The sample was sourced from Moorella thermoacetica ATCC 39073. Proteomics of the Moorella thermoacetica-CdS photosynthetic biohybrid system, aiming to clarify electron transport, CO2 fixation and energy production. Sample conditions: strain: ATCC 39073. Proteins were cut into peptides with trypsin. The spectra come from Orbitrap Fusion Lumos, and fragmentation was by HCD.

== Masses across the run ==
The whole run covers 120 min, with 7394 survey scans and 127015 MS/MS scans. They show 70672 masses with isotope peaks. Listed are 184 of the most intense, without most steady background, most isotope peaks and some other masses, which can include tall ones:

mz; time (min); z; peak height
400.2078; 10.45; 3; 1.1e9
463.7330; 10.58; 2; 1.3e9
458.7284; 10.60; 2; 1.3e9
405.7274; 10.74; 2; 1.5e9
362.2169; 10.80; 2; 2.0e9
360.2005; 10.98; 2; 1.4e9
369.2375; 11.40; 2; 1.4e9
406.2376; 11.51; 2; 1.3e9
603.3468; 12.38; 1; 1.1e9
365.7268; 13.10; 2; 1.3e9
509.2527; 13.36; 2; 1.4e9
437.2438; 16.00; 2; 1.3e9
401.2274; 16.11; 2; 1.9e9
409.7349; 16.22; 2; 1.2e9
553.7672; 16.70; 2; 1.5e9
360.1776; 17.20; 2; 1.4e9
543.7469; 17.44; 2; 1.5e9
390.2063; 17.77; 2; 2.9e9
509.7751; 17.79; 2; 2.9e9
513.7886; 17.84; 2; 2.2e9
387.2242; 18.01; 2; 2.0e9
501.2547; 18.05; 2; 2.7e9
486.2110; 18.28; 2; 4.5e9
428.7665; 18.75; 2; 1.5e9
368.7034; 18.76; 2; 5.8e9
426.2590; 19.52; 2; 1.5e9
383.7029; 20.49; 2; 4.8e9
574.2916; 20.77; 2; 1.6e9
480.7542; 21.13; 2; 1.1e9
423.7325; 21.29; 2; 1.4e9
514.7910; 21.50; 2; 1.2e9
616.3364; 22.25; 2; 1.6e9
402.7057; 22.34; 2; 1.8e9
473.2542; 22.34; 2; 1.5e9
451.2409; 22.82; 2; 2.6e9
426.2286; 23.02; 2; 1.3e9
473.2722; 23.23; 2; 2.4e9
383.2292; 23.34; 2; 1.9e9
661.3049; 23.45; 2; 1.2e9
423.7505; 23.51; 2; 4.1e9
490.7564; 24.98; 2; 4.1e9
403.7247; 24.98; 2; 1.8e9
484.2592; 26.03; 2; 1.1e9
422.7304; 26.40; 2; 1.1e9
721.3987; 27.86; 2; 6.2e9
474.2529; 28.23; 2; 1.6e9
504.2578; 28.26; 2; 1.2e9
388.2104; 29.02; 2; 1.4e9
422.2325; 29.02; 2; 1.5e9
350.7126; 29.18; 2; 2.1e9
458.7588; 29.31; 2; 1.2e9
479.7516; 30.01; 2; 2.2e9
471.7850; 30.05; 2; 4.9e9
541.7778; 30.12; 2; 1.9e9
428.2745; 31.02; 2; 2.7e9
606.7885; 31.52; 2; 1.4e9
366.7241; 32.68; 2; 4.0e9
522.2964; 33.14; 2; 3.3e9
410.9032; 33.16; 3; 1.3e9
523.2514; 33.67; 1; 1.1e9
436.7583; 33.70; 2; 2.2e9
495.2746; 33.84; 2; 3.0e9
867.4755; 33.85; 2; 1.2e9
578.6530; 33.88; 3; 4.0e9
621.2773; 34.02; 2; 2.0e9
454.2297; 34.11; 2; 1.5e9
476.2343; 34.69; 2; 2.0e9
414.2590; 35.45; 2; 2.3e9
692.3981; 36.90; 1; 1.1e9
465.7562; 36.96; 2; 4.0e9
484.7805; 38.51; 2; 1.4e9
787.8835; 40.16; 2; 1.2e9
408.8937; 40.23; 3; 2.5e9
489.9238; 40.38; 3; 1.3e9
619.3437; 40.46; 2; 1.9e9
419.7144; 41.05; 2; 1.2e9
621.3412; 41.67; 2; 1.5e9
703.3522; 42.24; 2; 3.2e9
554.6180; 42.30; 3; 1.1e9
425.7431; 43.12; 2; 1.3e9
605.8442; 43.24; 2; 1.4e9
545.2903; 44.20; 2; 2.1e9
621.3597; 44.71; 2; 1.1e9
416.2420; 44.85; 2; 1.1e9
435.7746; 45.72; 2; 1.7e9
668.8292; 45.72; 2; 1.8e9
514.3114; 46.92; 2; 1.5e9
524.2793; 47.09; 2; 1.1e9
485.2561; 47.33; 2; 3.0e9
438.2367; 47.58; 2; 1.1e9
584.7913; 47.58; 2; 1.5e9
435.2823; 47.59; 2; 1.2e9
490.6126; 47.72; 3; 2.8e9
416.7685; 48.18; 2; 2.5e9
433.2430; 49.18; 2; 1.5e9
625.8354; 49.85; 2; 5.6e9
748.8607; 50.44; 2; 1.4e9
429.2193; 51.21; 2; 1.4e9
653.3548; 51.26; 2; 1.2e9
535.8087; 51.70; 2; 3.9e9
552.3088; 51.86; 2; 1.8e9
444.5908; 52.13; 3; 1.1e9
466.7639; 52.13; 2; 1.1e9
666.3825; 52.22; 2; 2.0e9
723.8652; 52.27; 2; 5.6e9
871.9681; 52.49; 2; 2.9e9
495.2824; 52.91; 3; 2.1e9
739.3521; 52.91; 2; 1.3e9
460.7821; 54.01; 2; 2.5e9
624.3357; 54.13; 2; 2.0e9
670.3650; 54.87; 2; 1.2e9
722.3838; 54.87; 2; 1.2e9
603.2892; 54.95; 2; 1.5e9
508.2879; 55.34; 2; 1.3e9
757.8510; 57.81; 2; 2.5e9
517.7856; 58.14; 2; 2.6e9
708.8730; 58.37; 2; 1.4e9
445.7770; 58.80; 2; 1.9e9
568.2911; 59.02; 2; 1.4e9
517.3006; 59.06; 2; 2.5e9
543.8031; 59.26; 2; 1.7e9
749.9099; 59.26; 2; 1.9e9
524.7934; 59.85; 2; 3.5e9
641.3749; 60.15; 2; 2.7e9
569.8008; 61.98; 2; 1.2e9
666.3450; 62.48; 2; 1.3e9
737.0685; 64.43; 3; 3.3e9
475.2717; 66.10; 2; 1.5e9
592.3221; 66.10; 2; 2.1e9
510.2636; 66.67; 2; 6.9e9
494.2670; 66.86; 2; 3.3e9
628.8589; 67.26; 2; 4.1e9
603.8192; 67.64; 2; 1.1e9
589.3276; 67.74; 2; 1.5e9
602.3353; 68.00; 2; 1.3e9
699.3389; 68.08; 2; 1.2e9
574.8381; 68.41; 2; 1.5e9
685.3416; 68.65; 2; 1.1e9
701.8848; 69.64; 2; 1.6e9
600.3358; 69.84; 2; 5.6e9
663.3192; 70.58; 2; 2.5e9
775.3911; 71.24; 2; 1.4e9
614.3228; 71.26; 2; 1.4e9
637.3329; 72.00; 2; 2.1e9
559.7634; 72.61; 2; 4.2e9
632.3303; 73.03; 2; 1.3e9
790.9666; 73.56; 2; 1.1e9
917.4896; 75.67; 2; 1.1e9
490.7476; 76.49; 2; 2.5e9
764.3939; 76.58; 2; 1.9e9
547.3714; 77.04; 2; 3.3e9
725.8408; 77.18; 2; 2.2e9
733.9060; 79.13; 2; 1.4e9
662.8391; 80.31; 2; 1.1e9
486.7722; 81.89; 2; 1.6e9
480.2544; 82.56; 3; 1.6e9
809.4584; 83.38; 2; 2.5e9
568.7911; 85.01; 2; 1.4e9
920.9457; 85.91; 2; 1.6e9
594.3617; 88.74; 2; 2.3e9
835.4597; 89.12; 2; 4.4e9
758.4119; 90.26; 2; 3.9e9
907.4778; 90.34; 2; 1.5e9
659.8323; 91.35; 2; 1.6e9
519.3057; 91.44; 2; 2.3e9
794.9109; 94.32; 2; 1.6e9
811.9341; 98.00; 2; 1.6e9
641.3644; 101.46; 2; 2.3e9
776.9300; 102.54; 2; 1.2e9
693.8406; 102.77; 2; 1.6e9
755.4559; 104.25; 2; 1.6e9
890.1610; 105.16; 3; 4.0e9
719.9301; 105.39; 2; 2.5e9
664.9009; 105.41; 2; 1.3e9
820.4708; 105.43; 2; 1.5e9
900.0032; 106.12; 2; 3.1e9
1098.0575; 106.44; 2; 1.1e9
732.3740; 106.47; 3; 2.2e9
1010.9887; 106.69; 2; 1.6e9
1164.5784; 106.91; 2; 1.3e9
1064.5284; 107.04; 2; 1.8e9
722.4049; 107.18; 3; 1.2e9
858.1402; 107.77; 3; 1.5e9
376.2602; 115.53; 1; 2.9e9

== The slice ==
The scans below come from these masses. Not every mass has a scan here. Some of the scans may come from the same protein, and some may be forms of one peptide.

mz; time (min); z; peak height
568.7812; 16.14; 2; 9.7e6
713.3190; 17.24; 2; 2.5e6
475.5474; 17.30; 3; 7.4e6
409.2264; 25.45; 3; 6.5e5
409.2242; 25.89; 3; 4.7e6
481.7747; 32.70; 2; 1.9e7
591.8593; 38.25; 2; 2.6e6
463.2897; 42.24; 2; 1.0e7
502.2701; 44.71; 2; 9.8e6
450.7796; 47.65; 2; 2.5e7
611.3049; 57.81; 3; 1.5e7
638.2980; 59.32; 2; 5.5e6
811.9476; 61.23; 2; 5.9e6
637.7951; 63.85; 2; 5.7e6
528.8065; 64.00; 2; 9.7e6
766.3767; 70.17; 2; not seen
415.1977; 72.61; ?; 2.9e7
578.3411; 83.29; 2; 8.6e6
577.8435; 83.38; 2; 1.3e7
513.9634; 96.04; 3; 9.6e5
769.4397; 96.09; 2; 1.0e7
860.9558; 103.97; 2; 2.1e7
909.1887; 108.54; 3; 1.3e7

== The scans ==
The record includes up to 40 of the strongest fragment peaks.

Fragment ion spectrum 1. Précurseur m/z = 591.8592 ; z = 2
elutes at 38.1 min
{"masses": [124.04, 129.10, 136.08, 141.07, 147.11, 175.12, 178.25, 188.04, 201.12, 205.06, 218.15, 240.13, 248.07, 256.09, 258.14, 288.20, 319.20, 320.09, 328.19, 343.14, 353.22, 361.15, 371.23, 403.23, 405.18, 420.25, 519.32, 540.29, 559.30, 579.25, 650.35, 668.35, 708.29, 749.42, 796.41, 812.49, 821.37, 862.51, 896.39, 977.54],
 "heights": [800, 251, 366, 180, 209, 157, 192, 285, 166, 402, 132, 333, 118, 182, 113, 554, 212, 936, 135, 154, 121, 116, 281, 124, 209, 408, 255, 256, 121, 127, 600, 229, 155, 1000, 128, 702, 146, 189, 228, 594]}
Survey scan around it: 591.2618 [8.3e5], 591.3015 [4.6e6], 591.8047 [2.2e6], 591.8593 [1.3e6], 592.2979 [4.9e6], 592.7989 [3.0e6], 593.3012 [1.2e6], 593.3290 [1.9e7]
Peptide: EKIPVAVALDK
How sure: highly likely, 90%
Source protein: Cobyrinate a,c-diamide synthase (cbiA, Q2RJH5)
Matched peaks: 129.10 [y(1)-H2O], 147.11 [y(1)], 240.13 [b(2)-H2O], 258.14 [b(2)], 353.22 [b(3)-H2O], 371.23 [b(3)], 812.49 [y(8)]
Probable second peptide in the scan: GM(+15.99)DIVMVTTAK, 2+, precursor 591.30. Ions: 205.06 [b(2)], 218.15 [y(2)], 319.20 [y(3)], 320.09 [b(3)], 420.25 [y(4)], 519.32 [y(5)], 650.35 [y(6)], 749.42 [y(7)], 862.51 [y(8)], 977.54 [y(9)]

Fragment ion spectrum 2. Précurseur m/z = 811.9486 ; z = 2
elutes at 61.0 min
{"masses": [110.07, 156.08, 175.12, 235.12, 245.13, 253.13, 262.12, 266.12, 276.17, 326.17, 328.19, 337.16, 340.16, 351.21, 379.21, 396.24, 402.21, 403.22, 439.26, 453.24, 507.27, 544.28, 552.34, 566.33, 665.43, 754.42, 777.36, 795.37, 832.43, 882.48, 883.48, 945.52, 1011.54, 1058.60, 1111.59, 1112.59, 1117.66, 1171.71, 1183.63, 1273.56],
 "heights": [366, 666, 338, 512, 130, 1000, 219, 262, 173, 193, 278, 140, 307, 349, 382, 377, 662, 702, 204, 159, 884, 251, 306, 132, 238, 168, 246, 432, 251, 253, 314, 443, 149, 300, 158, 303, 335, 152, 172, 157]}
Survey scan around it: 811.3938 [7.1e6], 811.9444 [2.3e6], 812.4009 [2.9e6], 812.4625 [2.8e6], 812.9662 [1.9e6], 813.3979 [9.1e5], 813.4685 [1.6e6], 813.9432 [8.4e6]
Peptide: VLDLATQAGPLPAGGSR
How sure: highly likely, 90%
Source protein: Cobyrinate a,c-diamide synthase (cbiA, Q2RJH5)
Matched peaks: 175.12 [y(1)], 328.19 [b(3)], 544.28 [y(6)], 754.42 [y(8)], 882.48 [y(10)], 1111.59 [y(12)]

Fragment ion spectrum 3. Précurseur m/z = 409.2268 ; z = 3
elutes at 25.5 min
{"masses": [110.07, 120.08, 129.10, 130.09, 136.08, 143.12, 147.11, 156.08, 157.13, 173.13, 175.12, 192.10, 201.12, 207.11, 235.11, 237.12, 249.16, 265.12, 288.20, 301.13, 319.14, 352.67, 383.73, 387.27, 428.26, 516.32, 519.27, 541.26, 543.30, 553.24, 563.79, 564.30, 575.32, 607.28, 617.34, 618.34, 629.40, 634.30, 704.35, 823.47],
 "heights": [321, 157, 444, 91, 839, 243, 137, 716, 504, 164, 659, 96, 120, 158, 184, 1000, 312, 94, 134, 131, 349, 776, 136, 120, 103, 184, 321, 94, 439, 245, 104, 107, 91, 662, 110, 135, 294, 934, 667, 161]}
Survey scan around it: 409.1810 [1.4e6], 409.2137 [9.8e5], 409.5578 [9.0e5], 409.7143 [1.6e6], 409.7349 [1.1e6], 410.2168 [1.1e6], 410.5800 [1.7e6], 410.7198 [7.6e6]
Peptide: VSSEGHLEVLR
How sure: highly likely, 90%
Source protein: Cobyrinate a,c-diamide synthase (cbiA, Q2RJH5)
Matched peaks: 110.07 [imm(H)], 175.12 [y(1)], 288.20 [y(2)], 383.73 [y(6)^2], 387.27 [y(3)], 516.32 [y(4)], 563.79 [y(10)^2], 629.40 [y(5)], 823.47 [y(7)]

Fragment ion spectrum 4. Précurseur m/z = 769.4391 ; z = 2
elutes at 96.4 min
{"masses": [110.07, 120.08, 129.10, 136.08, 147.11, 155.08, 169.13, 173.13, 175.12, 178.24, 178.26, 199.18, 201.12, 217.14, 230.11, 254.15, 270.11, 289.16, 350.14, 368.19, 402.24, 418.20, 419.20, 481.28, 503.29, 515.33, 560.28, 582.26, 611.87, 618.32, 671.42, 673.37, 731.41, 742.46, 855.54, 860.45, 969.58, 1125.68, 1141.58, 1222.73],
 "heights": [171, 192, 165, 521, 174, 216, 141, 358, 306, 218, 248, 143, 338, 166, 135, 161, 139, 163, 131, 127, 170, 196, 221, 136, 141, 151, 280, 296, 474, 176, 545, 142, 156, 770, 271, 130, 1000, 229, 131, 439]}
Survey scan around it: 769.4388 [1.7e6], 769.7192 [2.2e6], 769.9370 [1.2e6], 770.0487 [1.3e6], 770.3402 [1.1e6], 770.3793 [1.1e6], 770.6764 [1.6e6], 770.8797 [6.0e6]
Peptide: SLDPGVNLAGVILNR
How sure: almost certain, 99%
Source protein: Cobyrinate a,c-diamide synthase (cbiA, Q2RJH5)
Matched peaks: 155.08 [int PG], 173.13 [a(2)], 175.12 [y(1)], 201.12 [b(2)], 254.15 [int PGV], 270.11 [int DPG], 289.16 [y(2)], 368.19 [int PGVN], 402.24 [y(3)], 515.33 [y(4)], 611.87 [y(12)^2], 671.42 [y(6)], 742.46 [y(7)], 855.54 [y(8)], 969.58 [y(9)], 1125.68 [y(11)], 1222.73 [y(12)]

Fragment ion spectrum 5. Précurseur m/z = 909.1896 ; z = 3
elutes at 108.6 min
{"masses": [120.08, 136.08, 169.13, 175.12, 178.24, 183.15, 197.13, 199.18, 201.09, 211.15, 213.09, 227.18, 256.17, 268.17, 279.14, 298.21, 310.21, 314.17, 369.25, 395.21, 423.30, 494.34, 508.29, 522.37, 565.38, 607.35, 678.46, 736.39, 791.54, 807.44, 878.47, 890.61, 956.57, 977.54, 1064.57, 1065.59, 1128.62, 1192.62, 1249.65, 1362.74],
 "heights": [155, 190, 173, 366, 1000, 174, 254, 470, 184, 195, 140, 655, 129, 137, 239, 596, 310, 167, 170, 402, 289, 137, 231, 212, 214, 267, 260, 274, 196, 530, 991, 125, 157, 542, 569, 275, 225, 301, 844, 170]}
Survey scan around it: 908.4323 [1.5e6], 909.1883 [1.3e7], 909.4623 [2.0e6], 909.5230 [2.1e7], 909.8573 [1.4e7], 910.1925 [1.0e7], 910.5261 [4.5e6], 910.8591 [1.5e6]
Peptide: LLAAPVLLVVDATSLGQSVAAEVLGYR
How sure: almost certain, 99%
Source protein: Cobyrinate a,c-diamide synthase (cbiA, Q2RJH5)
Matched peaks: 136.08 [imm(Y)], 169.13 [int PV-CO], 175.12 [y(1)], 197.13 [int PV], 199.18 [a(2)], 201.09 [int AE], 227.18 [b(2)], 256.17 [int LAA], 268.17 [int APV], 298.21 [b(3)], 310.21 [int PVL], 314.17 [int VVD], 369.25 [b(4)], 395.21 [y(3)], 423.30 [int PVLL], 508.29 [y(4)], 522.37 [int PVLLV], 565.38 [b(6)], 607.35 [y(5)], 678.46 [b(7)], 736.39 [y(6)], 791.54 [b(8)], 807.44 [y(7)], 878.47 [y(8)], 890.61 [b(9)], 977.54 [y(9)], 1064.57 [y(10)], 1192.62 [y(11)], 1249.65 [y(12)], 1362.74 [y(13)]

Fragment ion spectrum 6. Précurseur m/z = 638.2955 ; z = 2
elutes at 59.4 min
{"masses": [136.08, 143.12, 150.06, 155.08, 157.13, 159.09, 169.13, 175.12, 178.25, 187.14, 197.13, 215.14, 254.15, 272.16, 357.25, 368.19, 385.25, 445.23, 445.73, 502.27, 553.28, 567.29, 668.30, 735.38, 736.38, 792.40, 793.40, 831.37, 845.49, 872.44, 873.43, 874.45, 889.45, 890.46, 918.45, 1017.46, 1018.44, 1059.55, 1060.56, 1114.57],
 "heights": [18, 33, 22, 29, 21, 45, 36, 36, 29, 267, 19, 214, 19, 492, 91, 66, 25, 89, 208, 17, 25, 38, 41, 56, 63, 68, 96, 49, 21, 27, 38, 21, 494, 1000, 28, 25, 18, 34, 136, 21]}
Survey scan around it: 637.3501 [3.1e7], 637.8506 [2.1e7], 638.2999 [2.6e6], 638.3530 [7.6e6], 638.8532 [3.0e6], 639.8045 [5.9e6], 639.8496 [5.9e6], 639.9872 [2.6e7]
Peptide: GSIWYDGYGTR with an M+1 precursor
How sure: highly likely, 85%
Alternative assignments: another sequence or form [less likely, 15%]
Source protein: Cobyrinate a,c-diamide synthase (cbiA, Q2RJH5)
Matched peaks: 136.08 [imm(Y)], 159.09 [imm(W)], 175.12 [y(1)], 553.28 [y(5)], 668.30 [y(6)], 831.37 [y(7)]

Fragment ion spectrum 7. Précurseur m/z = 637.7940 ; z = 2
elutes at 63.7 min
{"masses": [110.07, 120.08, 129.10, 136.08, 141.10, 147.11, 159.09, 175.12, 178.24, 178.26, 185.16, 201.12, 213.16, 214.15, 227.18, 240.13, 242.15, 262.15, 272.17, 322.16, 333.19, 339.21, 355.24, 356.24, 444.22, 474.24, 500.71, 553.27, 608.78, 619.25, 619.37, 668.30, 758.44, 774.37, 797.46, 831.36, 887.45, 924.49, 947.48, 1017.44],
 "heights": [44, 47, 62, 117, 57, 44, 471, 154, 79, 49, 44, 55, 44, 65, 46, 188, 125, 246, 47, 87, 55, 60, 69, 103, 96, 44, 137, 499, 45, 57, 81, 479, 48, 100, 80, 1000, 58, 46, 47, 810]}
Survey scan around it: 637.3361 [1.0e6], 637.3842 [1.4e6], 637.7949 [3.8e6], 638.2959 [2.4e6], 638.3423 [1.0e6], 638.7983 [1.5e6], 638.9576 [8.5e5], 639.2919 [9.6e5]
Peptide: GSIWYDGYGTR
How sure: almost certain, 99%
Source protein: Cobyrinate a,c-diamide synthase (cbiA, Q2RJH5)
Matched peaks: 136.08 [imm(Y)], 159.09 [imm(W)], 175.12 [y(1)], 201.12 [int SI], 240.13 [b(3)-H2O], 333.19 [y(3)], 444.22 [b(4)], 500.71 [y(8)-NH3^2], 553.27 [y(5)], 668.30 [y(6)], 831.36 [y(7)], 1017.44 [y(8)]

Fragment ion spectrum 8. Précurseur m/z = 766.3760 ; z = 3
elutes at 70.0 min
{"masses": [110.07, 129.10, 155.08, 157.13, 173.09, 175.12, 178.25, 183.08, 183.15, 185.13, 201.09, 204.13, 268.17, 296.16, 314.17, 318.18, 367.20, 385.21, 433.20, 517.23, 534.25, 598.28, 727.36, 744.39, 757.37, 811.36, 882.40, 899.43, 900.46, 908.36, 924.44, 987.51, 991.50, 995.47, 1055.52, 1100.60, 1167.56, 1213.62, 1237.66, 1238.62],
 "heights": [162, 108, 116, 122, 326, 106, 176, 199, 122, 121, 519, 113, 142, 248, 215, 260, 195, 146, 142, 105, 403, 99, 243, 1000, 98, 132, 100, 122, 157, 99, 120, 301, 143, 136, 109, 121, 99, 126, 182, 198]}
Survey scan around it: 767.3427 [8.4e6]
Peptide: EAIGLM(+15.99)EHYHISGVPITDNGK
How sure: highly likely, 90%
Source protein: Inosine-5'-monophosphate dehydrogenase (guaB_1, A0AAC9MUK7, Neomoorella thermoacetica)
Matched peaks: 110.07 [imm(H)], 129.10 [y(1)-H2O], 157.13 [int AI-CO], 173.09 [a(2)], 183.08 [b(2)-H2O], 185.13 [int AI], 201.09 [b(2)], 204.13 [y(2)], 296.16 [b(3)-H2O], 314.17 [b(3)], 318.18 [y(3)], 433.20 [y(4)], 517.23 [y(5)-NH3], 534.25 [y(5)], 598.28 [int PITDNG], 727.36 [y(7)-NH3], 744.39 [y(7)], 987.51 [y(10)], 1100.60 [y(11)], 1237.66 [y(12)]

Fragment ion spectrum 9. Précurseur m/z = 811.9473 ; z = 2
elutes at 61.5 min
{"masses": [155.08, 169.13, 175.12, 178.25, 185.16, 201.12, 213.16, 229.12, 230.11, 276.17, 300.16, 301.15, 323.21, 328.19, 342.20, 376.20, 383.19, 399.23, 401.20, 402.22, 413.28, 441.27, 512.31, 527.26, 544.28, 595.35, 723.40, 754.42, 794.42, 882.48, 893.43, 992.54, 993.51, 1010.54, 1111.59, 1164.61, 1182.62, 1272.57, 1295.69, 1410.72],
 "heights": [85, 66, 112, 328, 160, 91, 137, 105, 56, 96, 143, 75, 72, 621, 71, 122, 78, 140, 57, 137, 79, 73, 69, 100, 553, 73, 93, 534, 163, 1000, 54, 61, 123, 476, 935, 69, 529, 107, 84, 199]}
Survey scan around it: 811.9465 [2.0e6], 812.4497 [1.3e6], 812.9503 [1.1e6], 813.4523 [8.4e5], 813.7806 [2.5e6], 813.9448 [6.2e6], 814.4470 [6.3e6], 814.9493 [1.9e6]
The same precursor as scan 2. Shared peaks include that scan's b(3), y(1), y(6), y(8), y(10) and y(12).
Peptide: VLDLATQAGPLPAGGSR
How sure: almost certain, 99%
Source protein: Cobyrinate a,c-diamide synthase (cbiA, Q2RJH5)
Matched peaks: 155.08 [int GP], 175.12 [y(1)], 185.16 [a(2)], 201.12 [int LD-CO], 213.16 [b(2)], 229.12 [int LD], 230.11 [int TQ], 300.16 [int DLA], 301.15 [int ATQ], 328.19 [b(3)], 342.20 [int LDL], 376.20 [y(4)], 401.20 [int DLAT], 441.27 [b(4)], 512.31 [b(5)], 527.26 [y(6)-NH3], 544.28 [y(6)], 595.35 [b(6)-H2O], 723.40 [b(7)-H2O], 754.42 [y(8)], 794.42 [y(9)-NH3], 882.48 [y(10)], 993.51 [y(11)-NH3], 1010.54 [y(11)], 1111.59 [y(12)], 1164.61 [y(13)-H2O], 1182.62 [y(13)]

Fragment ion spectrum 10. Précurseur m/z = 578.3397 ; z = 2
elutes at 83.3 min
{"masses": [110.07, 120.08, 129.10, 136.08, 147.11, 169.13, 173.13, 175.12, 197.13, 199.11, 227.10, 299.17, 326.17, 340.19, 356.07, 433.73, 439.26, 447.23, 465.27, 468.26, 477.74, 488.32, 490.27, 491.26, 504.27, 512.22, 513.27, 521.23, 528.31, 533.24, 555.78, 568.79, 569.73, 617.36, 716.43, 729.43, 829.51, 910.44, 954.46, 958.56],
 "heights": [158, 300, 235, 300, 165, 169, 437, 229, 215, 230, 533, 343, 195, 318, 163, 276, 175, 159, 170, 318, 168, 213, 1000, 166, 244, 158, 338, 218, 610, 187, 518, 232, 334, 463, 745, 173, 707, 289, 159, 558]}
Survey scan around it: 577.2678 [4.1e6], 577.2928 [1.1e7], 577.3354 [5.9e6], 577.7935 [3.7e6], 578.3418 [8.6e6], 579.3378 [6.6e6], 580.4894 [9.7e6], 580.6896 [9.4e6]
Peptide: VPEIVEIISR with an M+1 precursor
How sure: highly likely, 90%
Source protein: Nitrogen regulatory protein P-II (Moth_1300, Q2RIX5)
Matched peaks: 169.13 [a(2)], 175.12 [y(1)], 197.13 [b(2)], 326.17 [b(3)], 340.19 [int PEI], 439.26 [b(4)], 488.32 [y(4)], 528.31 [y(9)^2], 617.36 [y(5)], 716.43 [y(6)], 829.51 [y(7)], 958.56 [y(8)]

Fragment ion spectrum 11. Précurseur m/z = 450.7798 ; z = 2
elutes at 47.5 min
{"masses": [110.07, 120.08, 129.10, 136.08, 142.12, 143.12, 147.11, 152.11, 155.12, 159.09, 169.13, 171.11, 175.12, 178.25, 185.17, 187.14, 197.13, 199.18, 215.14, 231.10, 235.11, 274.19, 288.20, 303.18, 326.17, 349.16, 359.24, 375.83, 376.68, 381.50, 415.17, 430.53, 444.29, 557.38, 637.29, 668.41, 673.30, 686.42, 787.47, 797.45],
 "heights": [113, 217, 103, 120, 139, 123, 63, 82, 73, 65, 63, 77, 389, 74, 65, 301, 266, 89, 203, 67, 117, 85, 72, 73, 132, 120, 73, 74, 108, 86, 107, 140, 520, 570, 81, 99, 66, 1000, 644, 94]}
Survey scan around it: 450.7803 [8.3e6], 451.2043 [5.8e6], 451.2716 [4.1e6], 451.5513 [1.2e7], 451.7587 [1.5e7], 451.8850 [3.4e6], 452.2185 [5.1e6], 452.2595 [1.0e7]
Peptide: LTELGLVR
How sure: almost certain, 99%
Source protein: FeoA (Moth_1434, Q2RIJ4)
Matched peaks: 143.12 [int LG-CO], 171.11 [int LG], 175.12 [y(1)], 187.14 [a(2)], 197.13 [b(2)-H2O], 215.14 [b(2)], 231.10 [int TE], 274.19 [y(2)], 326.17 [b(3)-H2O], 444.29 [y(4)], 557.38 [y(5)], 668.41 [y(6)-H2O], 686.42 [y(6)], 787.47 [y(7)]

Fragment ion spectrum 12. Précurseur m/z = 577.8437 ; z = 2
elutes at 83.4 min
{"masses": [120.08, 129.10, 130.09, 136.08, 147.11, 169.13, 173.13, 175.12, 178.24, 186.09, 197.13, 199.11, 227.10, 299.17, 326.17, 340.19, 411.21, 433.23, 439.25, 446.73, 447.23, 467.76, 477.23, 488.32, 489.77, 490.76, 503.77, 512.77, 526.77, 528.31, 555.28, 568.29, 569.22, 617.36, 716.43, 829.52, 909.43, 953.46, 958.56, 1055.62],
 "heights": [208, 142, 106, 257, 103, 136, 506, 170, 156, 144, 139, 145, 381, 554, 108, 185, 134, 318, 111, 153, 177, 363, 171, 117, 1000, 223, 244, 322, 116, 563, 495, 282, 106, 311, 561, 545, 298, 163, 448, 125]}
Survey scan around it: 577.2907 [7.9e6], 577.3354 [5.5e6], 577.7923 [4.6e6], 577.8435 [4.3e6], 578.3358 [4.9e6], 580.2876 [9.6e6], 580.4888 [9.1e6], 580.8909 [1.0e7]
Peptide: VPEIVEIISR
How sure: almost certain, 99%
Source protein: Nitrogen regulatory protein P-II (Moth_1300, Q2RIX5)
Matched peaks: 169.13 [a(2)], 175.12 [y(1)], 197.13 [b(2)], 326.17 [b(3)], 340.19 [int PEI], 439.25 [b(4)], 488.32 [y(4)], 528.31 [y(9)^2], 617.36 [y(5)], 716.43 [y(6)], 829.52 [y(7)], 958.56 [y(8)], 1055.62 [y(9)]

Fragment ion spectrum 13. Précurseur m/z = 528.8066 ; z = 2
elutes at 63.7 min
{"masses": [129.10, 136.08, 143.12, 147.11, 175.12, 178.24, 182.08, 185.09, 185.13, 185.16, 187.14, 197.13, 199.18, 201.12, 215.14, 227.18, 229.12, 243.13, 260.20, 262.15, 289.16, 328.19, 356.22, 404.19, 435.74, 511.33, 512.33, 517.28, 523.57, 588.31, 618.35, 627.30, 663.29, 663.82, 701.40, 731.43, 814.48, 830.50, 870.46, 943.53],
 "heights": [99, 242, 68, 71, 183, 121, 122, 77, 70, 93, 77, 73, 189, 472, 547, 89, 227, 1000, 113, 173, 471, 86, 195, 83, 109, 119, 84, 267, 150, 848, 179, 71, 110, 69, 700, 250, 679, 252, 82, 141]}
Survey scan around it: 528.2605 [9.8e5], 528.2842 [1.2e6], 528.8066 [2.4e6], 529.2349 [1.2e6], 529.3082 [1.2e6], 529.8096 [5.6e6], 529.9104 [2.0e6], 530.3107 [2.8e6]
Peptide: LEIIALDNR
How sure: almost certain, 99%
Source protein: Nitrogen regulatory protein P-II (Moth_1300, Q2RIX5)
Matched peaks: 175.12 [y(1)], 185.13 [int IA], 199.18 [int II-CO], 201.12 [int LD-CO], 215.14 [a(2)], 227.18 [int II], 229.12 [int LD], 243.13 [b(2)], 289.16 [y(2)], 356.22 [b(3)], 404.19 [y(3)], 517.28 [y(4)], 588.31 [y(5)], 701.40 [y(6)], 814.48 [y(7)]

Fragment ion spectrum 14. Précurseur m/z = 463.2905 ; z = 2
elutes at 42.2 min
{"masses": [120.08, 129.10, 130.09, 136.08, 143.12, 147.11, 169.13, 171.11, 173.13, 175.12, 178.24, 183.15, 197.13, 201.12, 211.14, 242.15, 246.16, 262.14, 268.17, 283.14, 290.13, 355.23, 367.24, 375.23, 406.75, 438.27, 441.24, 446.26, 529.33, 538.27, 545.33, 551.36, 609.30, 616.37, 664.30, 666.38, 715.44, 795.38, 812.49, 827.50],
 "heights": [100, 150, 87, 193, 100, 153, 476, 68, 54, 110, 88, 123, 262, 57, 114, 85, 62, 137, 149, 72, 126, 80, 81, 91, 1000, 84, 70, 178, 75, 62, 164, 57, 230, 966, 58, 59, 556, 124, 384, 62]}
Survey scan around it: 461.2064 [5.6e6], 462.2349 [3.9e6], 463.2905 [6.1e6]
Peptide: IPVAVALDK
How sure: almost certain, 99%
Source protein: Cobyrinate a,c-diamide synthase (cbiA, Q2RJH5)
Matched peaks: 129.10 [y(1)-H2O], 130.09 [y(1)-NH3], 143.12 [int VA-CO], 147.11 [y(1)], 169.13 [int PV-CO], 171.11 [int VA], 183.15 [a(2)], 197.13 [int PV], 211.14 [b(2)], 242.15 [int AVA], 262.14 [y(2)], 268.17 [int PVA], 355.23 [int AVAL], 367.24 [int PVAV], 375.23 [y(3)], 406.75 [y(8)^2], 438.27 [int PVAVA], 446.26 [y(4)], 545.33 [y(5)], 551.36 [b(6)], 616.37 [y(6)], 715.44 [y(7)], 812.49 [y(8)]

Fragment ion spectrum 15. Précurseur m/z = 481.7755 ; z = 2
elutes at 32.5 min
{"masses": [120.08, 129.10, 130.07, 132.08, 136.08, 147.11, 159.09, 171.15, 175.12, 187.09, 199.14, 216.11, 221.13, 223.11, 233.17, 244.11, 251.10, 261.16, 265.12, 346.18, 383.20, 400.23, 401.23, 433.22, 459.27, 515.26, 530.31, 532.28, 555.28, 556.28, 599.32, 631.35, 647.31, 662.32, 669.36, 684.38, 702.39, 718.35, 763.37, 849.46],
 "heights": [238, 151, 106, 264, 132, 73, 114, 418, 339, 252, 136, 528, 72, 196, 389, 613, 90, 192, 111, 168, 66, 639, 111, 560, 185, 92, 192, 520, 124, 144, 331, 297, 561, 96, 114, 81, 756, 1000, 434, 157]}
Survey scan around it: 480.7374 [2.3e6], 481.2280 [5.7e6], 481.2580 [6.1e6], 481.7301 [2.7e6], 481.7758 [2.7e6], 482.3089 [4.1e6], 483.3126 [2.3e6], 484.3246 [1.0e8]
Peptide: LFATAGAGVR
How sure: almost certain, 99%
Source protein: Cobyrinate a,c-diamide synthase (cbiA, Q2RJH5)
Matched peaks: 120.08 [imm(F)], 175.12 [y(1)], 233.17 [a(2)], 261.16 [b(2)], 459.27 [y(5)], 530.31 [y(6)], 631.35 [y(7)], 684.38 [y(8)-H2O], 702.39 [y(8)], 849.46 [y(9)]
Probable second peptide in the scan: GWADVSGGGR, 2+, precursor 481.23. Ions: 244.11 [b(2)], 346.18 [y(4)], 433.22 [y(5)], 532.28 [y(6)], 647.31 [y(7)], 718.35 [y(8)]

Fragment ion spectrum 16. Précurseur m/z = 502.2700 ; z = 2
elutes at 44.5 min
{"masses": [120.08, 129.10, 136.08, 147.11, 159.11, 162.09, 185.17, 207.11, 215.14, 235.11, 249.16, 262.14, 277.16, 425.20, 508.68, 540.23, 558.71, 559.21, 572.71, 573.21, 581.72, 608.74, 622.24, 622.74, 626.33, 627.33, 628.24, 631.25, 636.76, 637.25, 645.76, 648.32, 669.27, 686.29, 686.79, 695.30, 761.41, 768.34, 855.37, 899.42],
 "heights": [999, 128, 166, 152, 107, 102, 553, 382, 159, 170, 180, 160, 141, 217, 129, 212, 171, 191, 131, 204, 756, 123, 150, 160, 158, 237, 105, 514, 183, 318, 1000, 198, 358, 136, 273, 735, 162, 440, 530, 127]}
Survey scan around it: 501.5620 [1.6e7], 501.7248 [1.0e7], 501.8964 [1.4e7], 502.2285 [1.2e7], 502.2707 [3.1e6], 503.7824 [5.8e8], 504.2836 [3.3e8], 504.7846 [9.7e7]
Peptide: EIIDLEGSK
How sure: more likely than not, 70%
Alternative assignments: another sequence or form [less likely, 30%]
Source protein: Cobyrinate a,c-diamide synthase (cbiA, Q2RJH5), if the peptide is right
Matched peaks: 129.10 [y(1)-H2O], 147.11 [y(1)], 215.14 [a(2)], 648.32 [y(6)], 761.41 [y(7)]

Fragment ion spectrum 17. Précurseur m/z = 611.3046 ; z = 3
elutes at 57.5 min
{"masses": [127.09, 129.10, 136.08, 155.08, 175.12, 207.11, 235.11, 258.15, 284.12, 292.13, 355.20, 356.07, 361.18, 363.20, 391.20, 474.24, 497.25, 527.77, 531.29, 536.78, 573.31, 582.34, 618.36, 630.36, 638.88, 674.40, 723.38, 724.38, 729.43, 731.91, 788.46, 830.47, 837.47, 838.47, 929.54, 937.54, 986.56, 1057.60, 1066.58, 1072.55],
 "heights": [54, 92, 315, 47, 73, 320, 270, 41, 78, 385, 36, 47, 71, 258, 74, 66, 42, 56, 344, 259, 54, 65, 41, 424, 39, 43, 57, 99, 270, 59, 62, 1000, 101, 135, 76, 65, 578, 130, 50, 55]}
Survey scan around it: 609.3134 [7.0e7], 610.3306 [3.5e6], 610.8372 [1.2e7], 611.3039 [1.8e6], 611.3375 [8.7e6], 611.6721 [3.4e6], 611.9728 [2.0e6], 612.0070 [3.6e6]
Peptide: VGPDYIDPGYHTLATGR
How sure: about even, 55%
Alternative assignments: another sequence or form [about even, 45%]
Source protein: Cobyrinate a,c-diamide synthase (cbiA, Q2RJH5), if the peptide is right
Matched peaks: 129.10 [a(2)], 136.08 [imm(Y)], 175.12 [y(1)], 527.77 [y(10)-H2O^2], 536.78 [y(10)^2], 618.36 [y(6)], 1072.55 [y(10)]

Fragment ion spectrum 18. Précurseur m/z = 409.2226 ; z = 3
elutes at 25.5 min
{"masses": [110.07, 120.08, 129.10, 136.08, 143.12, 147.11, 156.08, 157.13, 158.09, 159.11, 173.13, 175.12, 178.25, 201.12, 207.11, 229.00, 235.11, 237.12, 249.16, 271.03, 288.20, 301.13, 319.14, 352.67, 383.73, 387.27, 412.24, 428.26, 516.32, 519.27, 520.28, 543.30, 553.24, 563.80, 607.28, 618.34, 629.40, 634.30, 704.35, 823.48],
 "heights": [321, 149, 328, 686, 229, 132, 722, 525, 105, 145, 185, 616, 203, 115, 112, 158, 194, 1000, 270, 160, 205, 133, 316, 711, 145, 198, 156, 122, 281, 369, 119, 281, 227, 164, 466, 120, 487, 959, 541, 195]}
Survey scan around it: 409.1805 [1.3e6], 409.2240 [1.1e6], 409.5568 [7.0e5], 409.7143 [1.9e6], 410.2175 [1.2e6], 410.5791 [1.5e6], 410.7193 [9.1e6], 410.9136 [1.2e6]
The same precursor as scan 3 and at about the same time. The peaks in common include that scan's y(1), y(2), y(3), y(4), y(5), y(6)^2, y(7) and y(10)^2.
Peptide: VSSEGHLEVLR
How sure: almost certain, 99%
Source protein: Cobyrinate a,c-diamide synthase (cbiA, Q2RJH5)
Matched peaks: 110.07 [imm(H)], 158.09 [y(1)-NH3], 159.11 [a(2)], 175.12 [y(1)], 288.20 [y(2)], 383.73 [y(6)^2], 387.27 [y(3)], 412.24 [y(7)^2], 516.32 [y(4)], 520.28 [y(9)^2], 563.80 [y(10)^2], 629.40 [y(5)], 823.48 [y(7)]

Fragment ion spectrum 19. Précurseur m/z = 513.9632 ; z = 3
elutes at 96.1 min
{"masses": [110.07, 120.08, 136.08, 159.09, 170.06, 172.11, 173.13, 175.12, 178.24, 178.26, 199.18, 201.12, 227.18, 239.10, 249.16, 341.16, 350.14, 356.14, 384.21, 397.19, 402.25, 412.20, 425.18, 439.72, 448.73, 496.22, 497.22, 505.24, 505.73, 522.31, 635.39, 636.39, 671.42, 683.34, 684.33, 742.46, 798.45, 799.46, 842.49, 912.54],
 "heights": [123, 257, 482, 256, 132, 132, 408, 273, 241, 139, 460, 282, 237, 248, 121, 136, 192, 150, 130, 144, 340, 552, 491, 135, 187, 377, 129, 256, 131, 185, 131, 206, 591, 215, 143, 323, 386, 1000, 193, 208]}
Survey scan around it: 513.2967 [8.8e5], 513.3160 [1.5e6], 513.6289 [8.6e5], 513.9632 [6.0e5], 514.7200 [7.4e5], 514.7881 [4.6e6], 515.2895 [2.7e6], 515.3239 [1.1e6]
Peptide: SLDPGVNLAGVILNR with an M+2 precursor
How sure: highly likely, 90%
Source protein: Cobyrinate a,c-diamide synthase (cbiA, Q2RJH5)
Matched peaks: 173.13 [a(2)], 175.12 [y(1)], 201.12 [b(2)], 402.25 [y(3)], 671.42 [y(6)], 683.34 [b(7)], 742.46 [y(7)]

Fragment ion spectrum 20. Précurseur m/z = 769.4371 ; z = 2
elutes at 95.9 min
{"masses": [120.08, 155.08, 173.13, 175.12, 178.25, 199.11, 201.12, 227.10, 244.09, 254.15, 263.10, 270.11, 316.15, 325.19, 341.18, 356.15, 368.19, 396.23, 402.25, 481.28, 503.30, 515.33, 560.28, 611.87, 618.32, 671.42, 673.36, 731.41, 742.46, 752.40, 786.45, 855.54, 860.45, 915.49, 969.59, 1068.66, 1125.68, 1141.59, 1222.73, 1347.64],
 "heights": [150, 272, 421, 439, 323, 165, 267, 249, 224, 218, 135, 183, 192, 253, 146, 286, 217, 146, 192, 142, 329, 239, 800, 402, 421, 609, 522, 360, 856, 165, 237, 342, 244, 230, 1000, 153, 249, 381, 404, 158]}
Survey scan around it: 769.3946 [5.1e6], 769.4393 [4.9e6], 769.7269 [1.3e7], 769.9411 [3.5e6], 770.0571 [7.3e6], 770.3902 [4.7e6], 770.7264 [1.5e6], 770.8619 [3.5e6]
Same precursor as scan 4. The peaks in common include scan 4's y(4), y(6), y(7), y(8), y(9), y(11), y(12) and y(12)^2.
Peptide: SLDPGVNLAGVILNR
How sure: almost certain, 99%
Source protein: Cobyrinate a,c-diamide synthase (cbiA, Q2RJH5)
Matched peaks: 155.08 [int PG], 173.13 [a(2)], 175.12 [y(1)], 201.12 [b(2)], 254.15 [int PGV], 270.11 [int DPG], 316.15 [b(3)], 368.19 [int PGVN], 402.25 [y(3)], 481.28 [int PGVNL], 515.33 [y(4)], 611.87 [y(12)^2], 671.42 [y(6)], 742.46 [y(7)], 855.54 [y(8)], 969.59 [y(9)], 1068.66 [y(10)], 1125.68 [y(11)], 1222.73 [y(12)]
Probable second peptide in the scan: ENLPVQAVAAGDPEEILGVNDR, 3+, precursor 769.39. Ions: 244.09 [b(2)], 560.28 [y(5)], 673.36 [y(6)], 752.40 [b(7)], 786.45 [y(7)], 915.49 [y(8)], 1141.59 [y(10)]

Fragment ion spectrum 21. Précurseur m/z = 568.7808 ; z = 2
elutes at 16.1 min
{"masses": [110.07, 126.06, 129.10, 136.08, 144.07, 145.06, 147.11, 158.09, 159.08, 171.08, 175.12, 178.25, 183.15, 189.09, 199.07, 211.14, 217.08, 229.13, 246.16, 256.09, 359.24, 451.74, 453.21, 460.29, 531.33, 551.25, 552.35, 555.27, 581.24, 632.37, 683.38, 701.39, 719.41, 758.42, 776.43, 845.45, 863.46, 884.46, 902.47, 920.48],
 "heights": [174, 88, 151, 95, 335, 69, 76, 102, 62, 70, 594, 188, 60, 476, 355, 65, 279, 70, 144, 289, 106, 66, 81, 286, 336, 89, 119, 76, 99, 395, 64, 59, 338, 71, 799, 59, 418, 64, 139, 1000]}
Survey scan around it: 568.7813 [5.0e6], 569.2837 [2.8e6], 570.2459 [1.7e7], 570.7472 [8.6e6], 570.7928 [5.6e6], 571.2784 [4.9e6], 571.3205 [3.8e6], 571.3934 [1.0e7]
Peptide: DTGSGSTATIAR
How sure: almost certain, 99%
Source protein: Cobyrinate a,c-diamide synthase (cbiA, Q2RJH5)
Matched peaks: 145.06 [int GS], 158.09 [y(1)-NH3], 159.08 [int TG], 175.12 [y(1)], 189.09 [a(2)], 199.07 [b(2)-H2O], 217.08 [b(2)], 229.13 [y(2)-NH3], 246.16 [y(2)], 256.09 [b(3)-H2O], 359.24 [y(3)], 451.74 [y(10)-H2O^2], 460.29 [y(4)], 531.33 [y(5)], 632.37 [y(6)], 701.39 [y(7)-H2O], 719.41 [y(7)], 758.42 [y(8)-H2O], 776.43 [y(8)], 845.45 [y(9)-H2O], 863.46 [y(9)], 902.47 [y(10)-H2O], 920.48 [y(10)]

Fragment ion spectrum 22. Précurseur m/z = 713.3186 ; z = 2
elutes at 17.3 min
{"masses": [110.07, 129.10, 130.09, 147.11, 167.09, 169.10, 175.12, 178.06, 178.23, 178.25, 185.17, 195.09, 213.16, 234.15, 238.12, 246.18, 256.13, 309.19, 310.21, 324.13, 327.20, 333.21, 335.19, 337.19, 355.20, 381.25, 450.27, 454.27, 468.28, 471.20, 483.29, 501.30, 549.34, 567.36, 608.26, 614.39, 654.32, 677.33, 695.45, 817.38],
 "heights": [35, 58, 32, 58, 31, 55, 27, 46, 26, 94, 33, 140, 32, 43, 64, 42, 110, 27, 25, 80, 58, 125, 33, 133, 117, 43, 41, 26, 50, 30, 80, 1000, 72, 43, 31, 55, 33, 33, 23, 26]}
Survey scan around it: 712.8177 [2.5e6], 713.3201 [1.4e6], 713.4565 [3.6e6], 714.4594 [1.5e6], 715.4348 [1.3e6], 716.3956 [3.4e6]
Peptide: GHEFHYSTMTSK with an M+1 precursor
How sure: almost certain, 99%
Source protein: Cobyrinate a,c-diamide synthase (cbiA, Q2RJH5)
Matched peaks: 110.07 [imm(H)], 129.10 [y(1)-H2O], 130.09 [y(1)-NH3], 147.11 [y(1)], 167.09 [a(2)], 195.09 [b(2)], 234.15 [y(2)], 324.13 [b(3)], 335.19 [y(3)], 471.20 [b(4)], 608.26 [b(5)], 654.32 [y(6)], 817.38 [y(7)]

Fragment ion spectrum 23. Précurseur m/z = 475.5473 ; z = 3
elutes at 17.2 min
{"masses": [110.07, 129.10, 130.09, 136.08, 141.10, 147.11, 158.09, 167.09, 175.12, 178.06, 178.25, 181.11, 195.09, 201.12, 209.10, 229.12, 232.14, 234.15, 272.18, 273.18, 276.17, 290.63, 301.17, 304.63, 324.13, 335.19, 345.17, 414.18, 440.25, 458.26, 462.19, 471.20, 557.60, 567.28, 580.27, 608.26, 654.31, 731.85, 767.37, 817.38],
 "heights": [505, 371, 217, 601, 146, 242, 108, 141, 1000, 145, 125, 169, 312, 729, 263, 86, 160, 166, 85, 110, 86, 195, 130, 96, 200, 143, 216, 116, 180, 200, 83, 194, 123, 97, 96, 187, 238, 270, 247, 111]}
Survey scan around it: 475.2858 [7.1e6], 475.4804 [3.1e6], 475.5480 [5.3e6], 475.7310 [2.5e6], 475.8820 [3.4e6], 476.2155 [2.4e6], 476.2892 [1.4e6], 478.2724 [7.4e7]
Peptide: GHEFHYSTMTSK
How sure: almost certain, 99%
Source protein: Cobyrinate a,c-diamide synthase (cbiA, Q2RJH5)
Matched peaks: 110.07 [imm(H)], 129.10 [y(1)-H2O], 130.09 [y(1)-NH3], 136.08 [imm(Y)], 147.11 [y(1)], 167.09 [a(2)], 195.09 [b(2)], 234.15 [y(2)], 304.63 [b(5)^2], 324.13 [b(3)], 335.19 [y(3)], 414.18 [int HEF], 471.20 [b(4)], 567.28 [y(5)], 580.27 [a(5)], 608.26 [b(5)], 654.31 [y(6)], 817.38 [y(7)]

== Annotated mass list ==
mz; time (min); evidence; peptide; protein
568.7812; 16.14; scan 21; DTGSGSTATIAR; cbiA
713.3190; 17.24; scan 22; GHEFHYSTMTSK with an M+1 precursor; cbiA
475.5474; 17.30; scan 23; GHEFHYSTMTSK; cbiA
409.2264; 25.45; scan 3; VSSEGHLEVLR; cbiA
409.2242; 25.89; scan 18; VSSEGHLEVLR; cbiA
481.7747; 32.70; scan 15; LFATAGAGVR; cbiA
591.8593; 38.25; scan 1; EKIPVAVALDK; cbiA
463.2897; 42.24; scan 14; IPVAVALDK; cbiA
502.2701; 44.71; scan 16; EIIDLEGSK (uncertain); cbiA, if the peptide is right
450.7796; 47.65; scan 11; LTELGLVR; FeoA (Q2RIJ4)
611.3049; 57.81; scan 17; VGPDYIDPGYHTLATGR (uncertain); cbiA, if the peptide is right
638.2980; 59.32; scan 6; GSIWYDGYGTR with an M+1 precursor; cbiA
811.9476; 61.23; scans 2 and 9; VLDLATQAGPLPAGGSR; cbiA
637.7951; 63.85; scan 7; GSIWYDGYGTR; cbiA
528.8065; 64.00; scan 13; LEIIALDNR; Nitrogen regulatory protein P-II (Q2RIX5)
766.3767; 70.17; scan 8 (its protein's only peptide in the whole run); EAIGLM(+15.99)EHYHISGVPITDNGK; Inosine-5'-monophosphate dehydrogenase (A0AAC9MUK7) (rests on one peptide)
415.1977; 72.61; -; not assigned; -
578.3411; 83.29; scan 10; VPEIVEIISR with an M+1 precursor; Nitrogen regulatory protein P-II (Q2RIX5)
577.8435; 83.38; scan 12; VPEIVEIISR; Nitrogen regulatory protein P-II (Q2RIX5)
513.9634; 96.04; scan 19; SLDPGVNLAGVILNR with an M+2 precursor; cbiA
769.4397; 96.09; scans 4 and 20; SLDPGVNLAGVILNR; cbiA
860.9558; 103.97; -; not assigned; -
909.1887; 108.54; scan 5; LLAAPVLLVVDATSLGQSVAAEVLGYR; cbiA

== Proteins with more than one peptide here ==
- Scans 1, 2, 3, 4, 5, 6, 7, 9, 14, 15, 18, 19, 20, 21, 22 and 23: 10 peptides of Cobyrinate a,c-diamide synthase (cbiA, Q2RJH5). These scans cover residues 99-163, 222-259, 394-405 and 419-429 of its 466 residues. Scans 16 and 17 may belong here too.
- Scans 10, 12 and 13: 2 peptides of Nitrogen regulatory protein P-II (Moth_1300, Q2RIX5). These scans cover residues 61-79 of its 112 residues.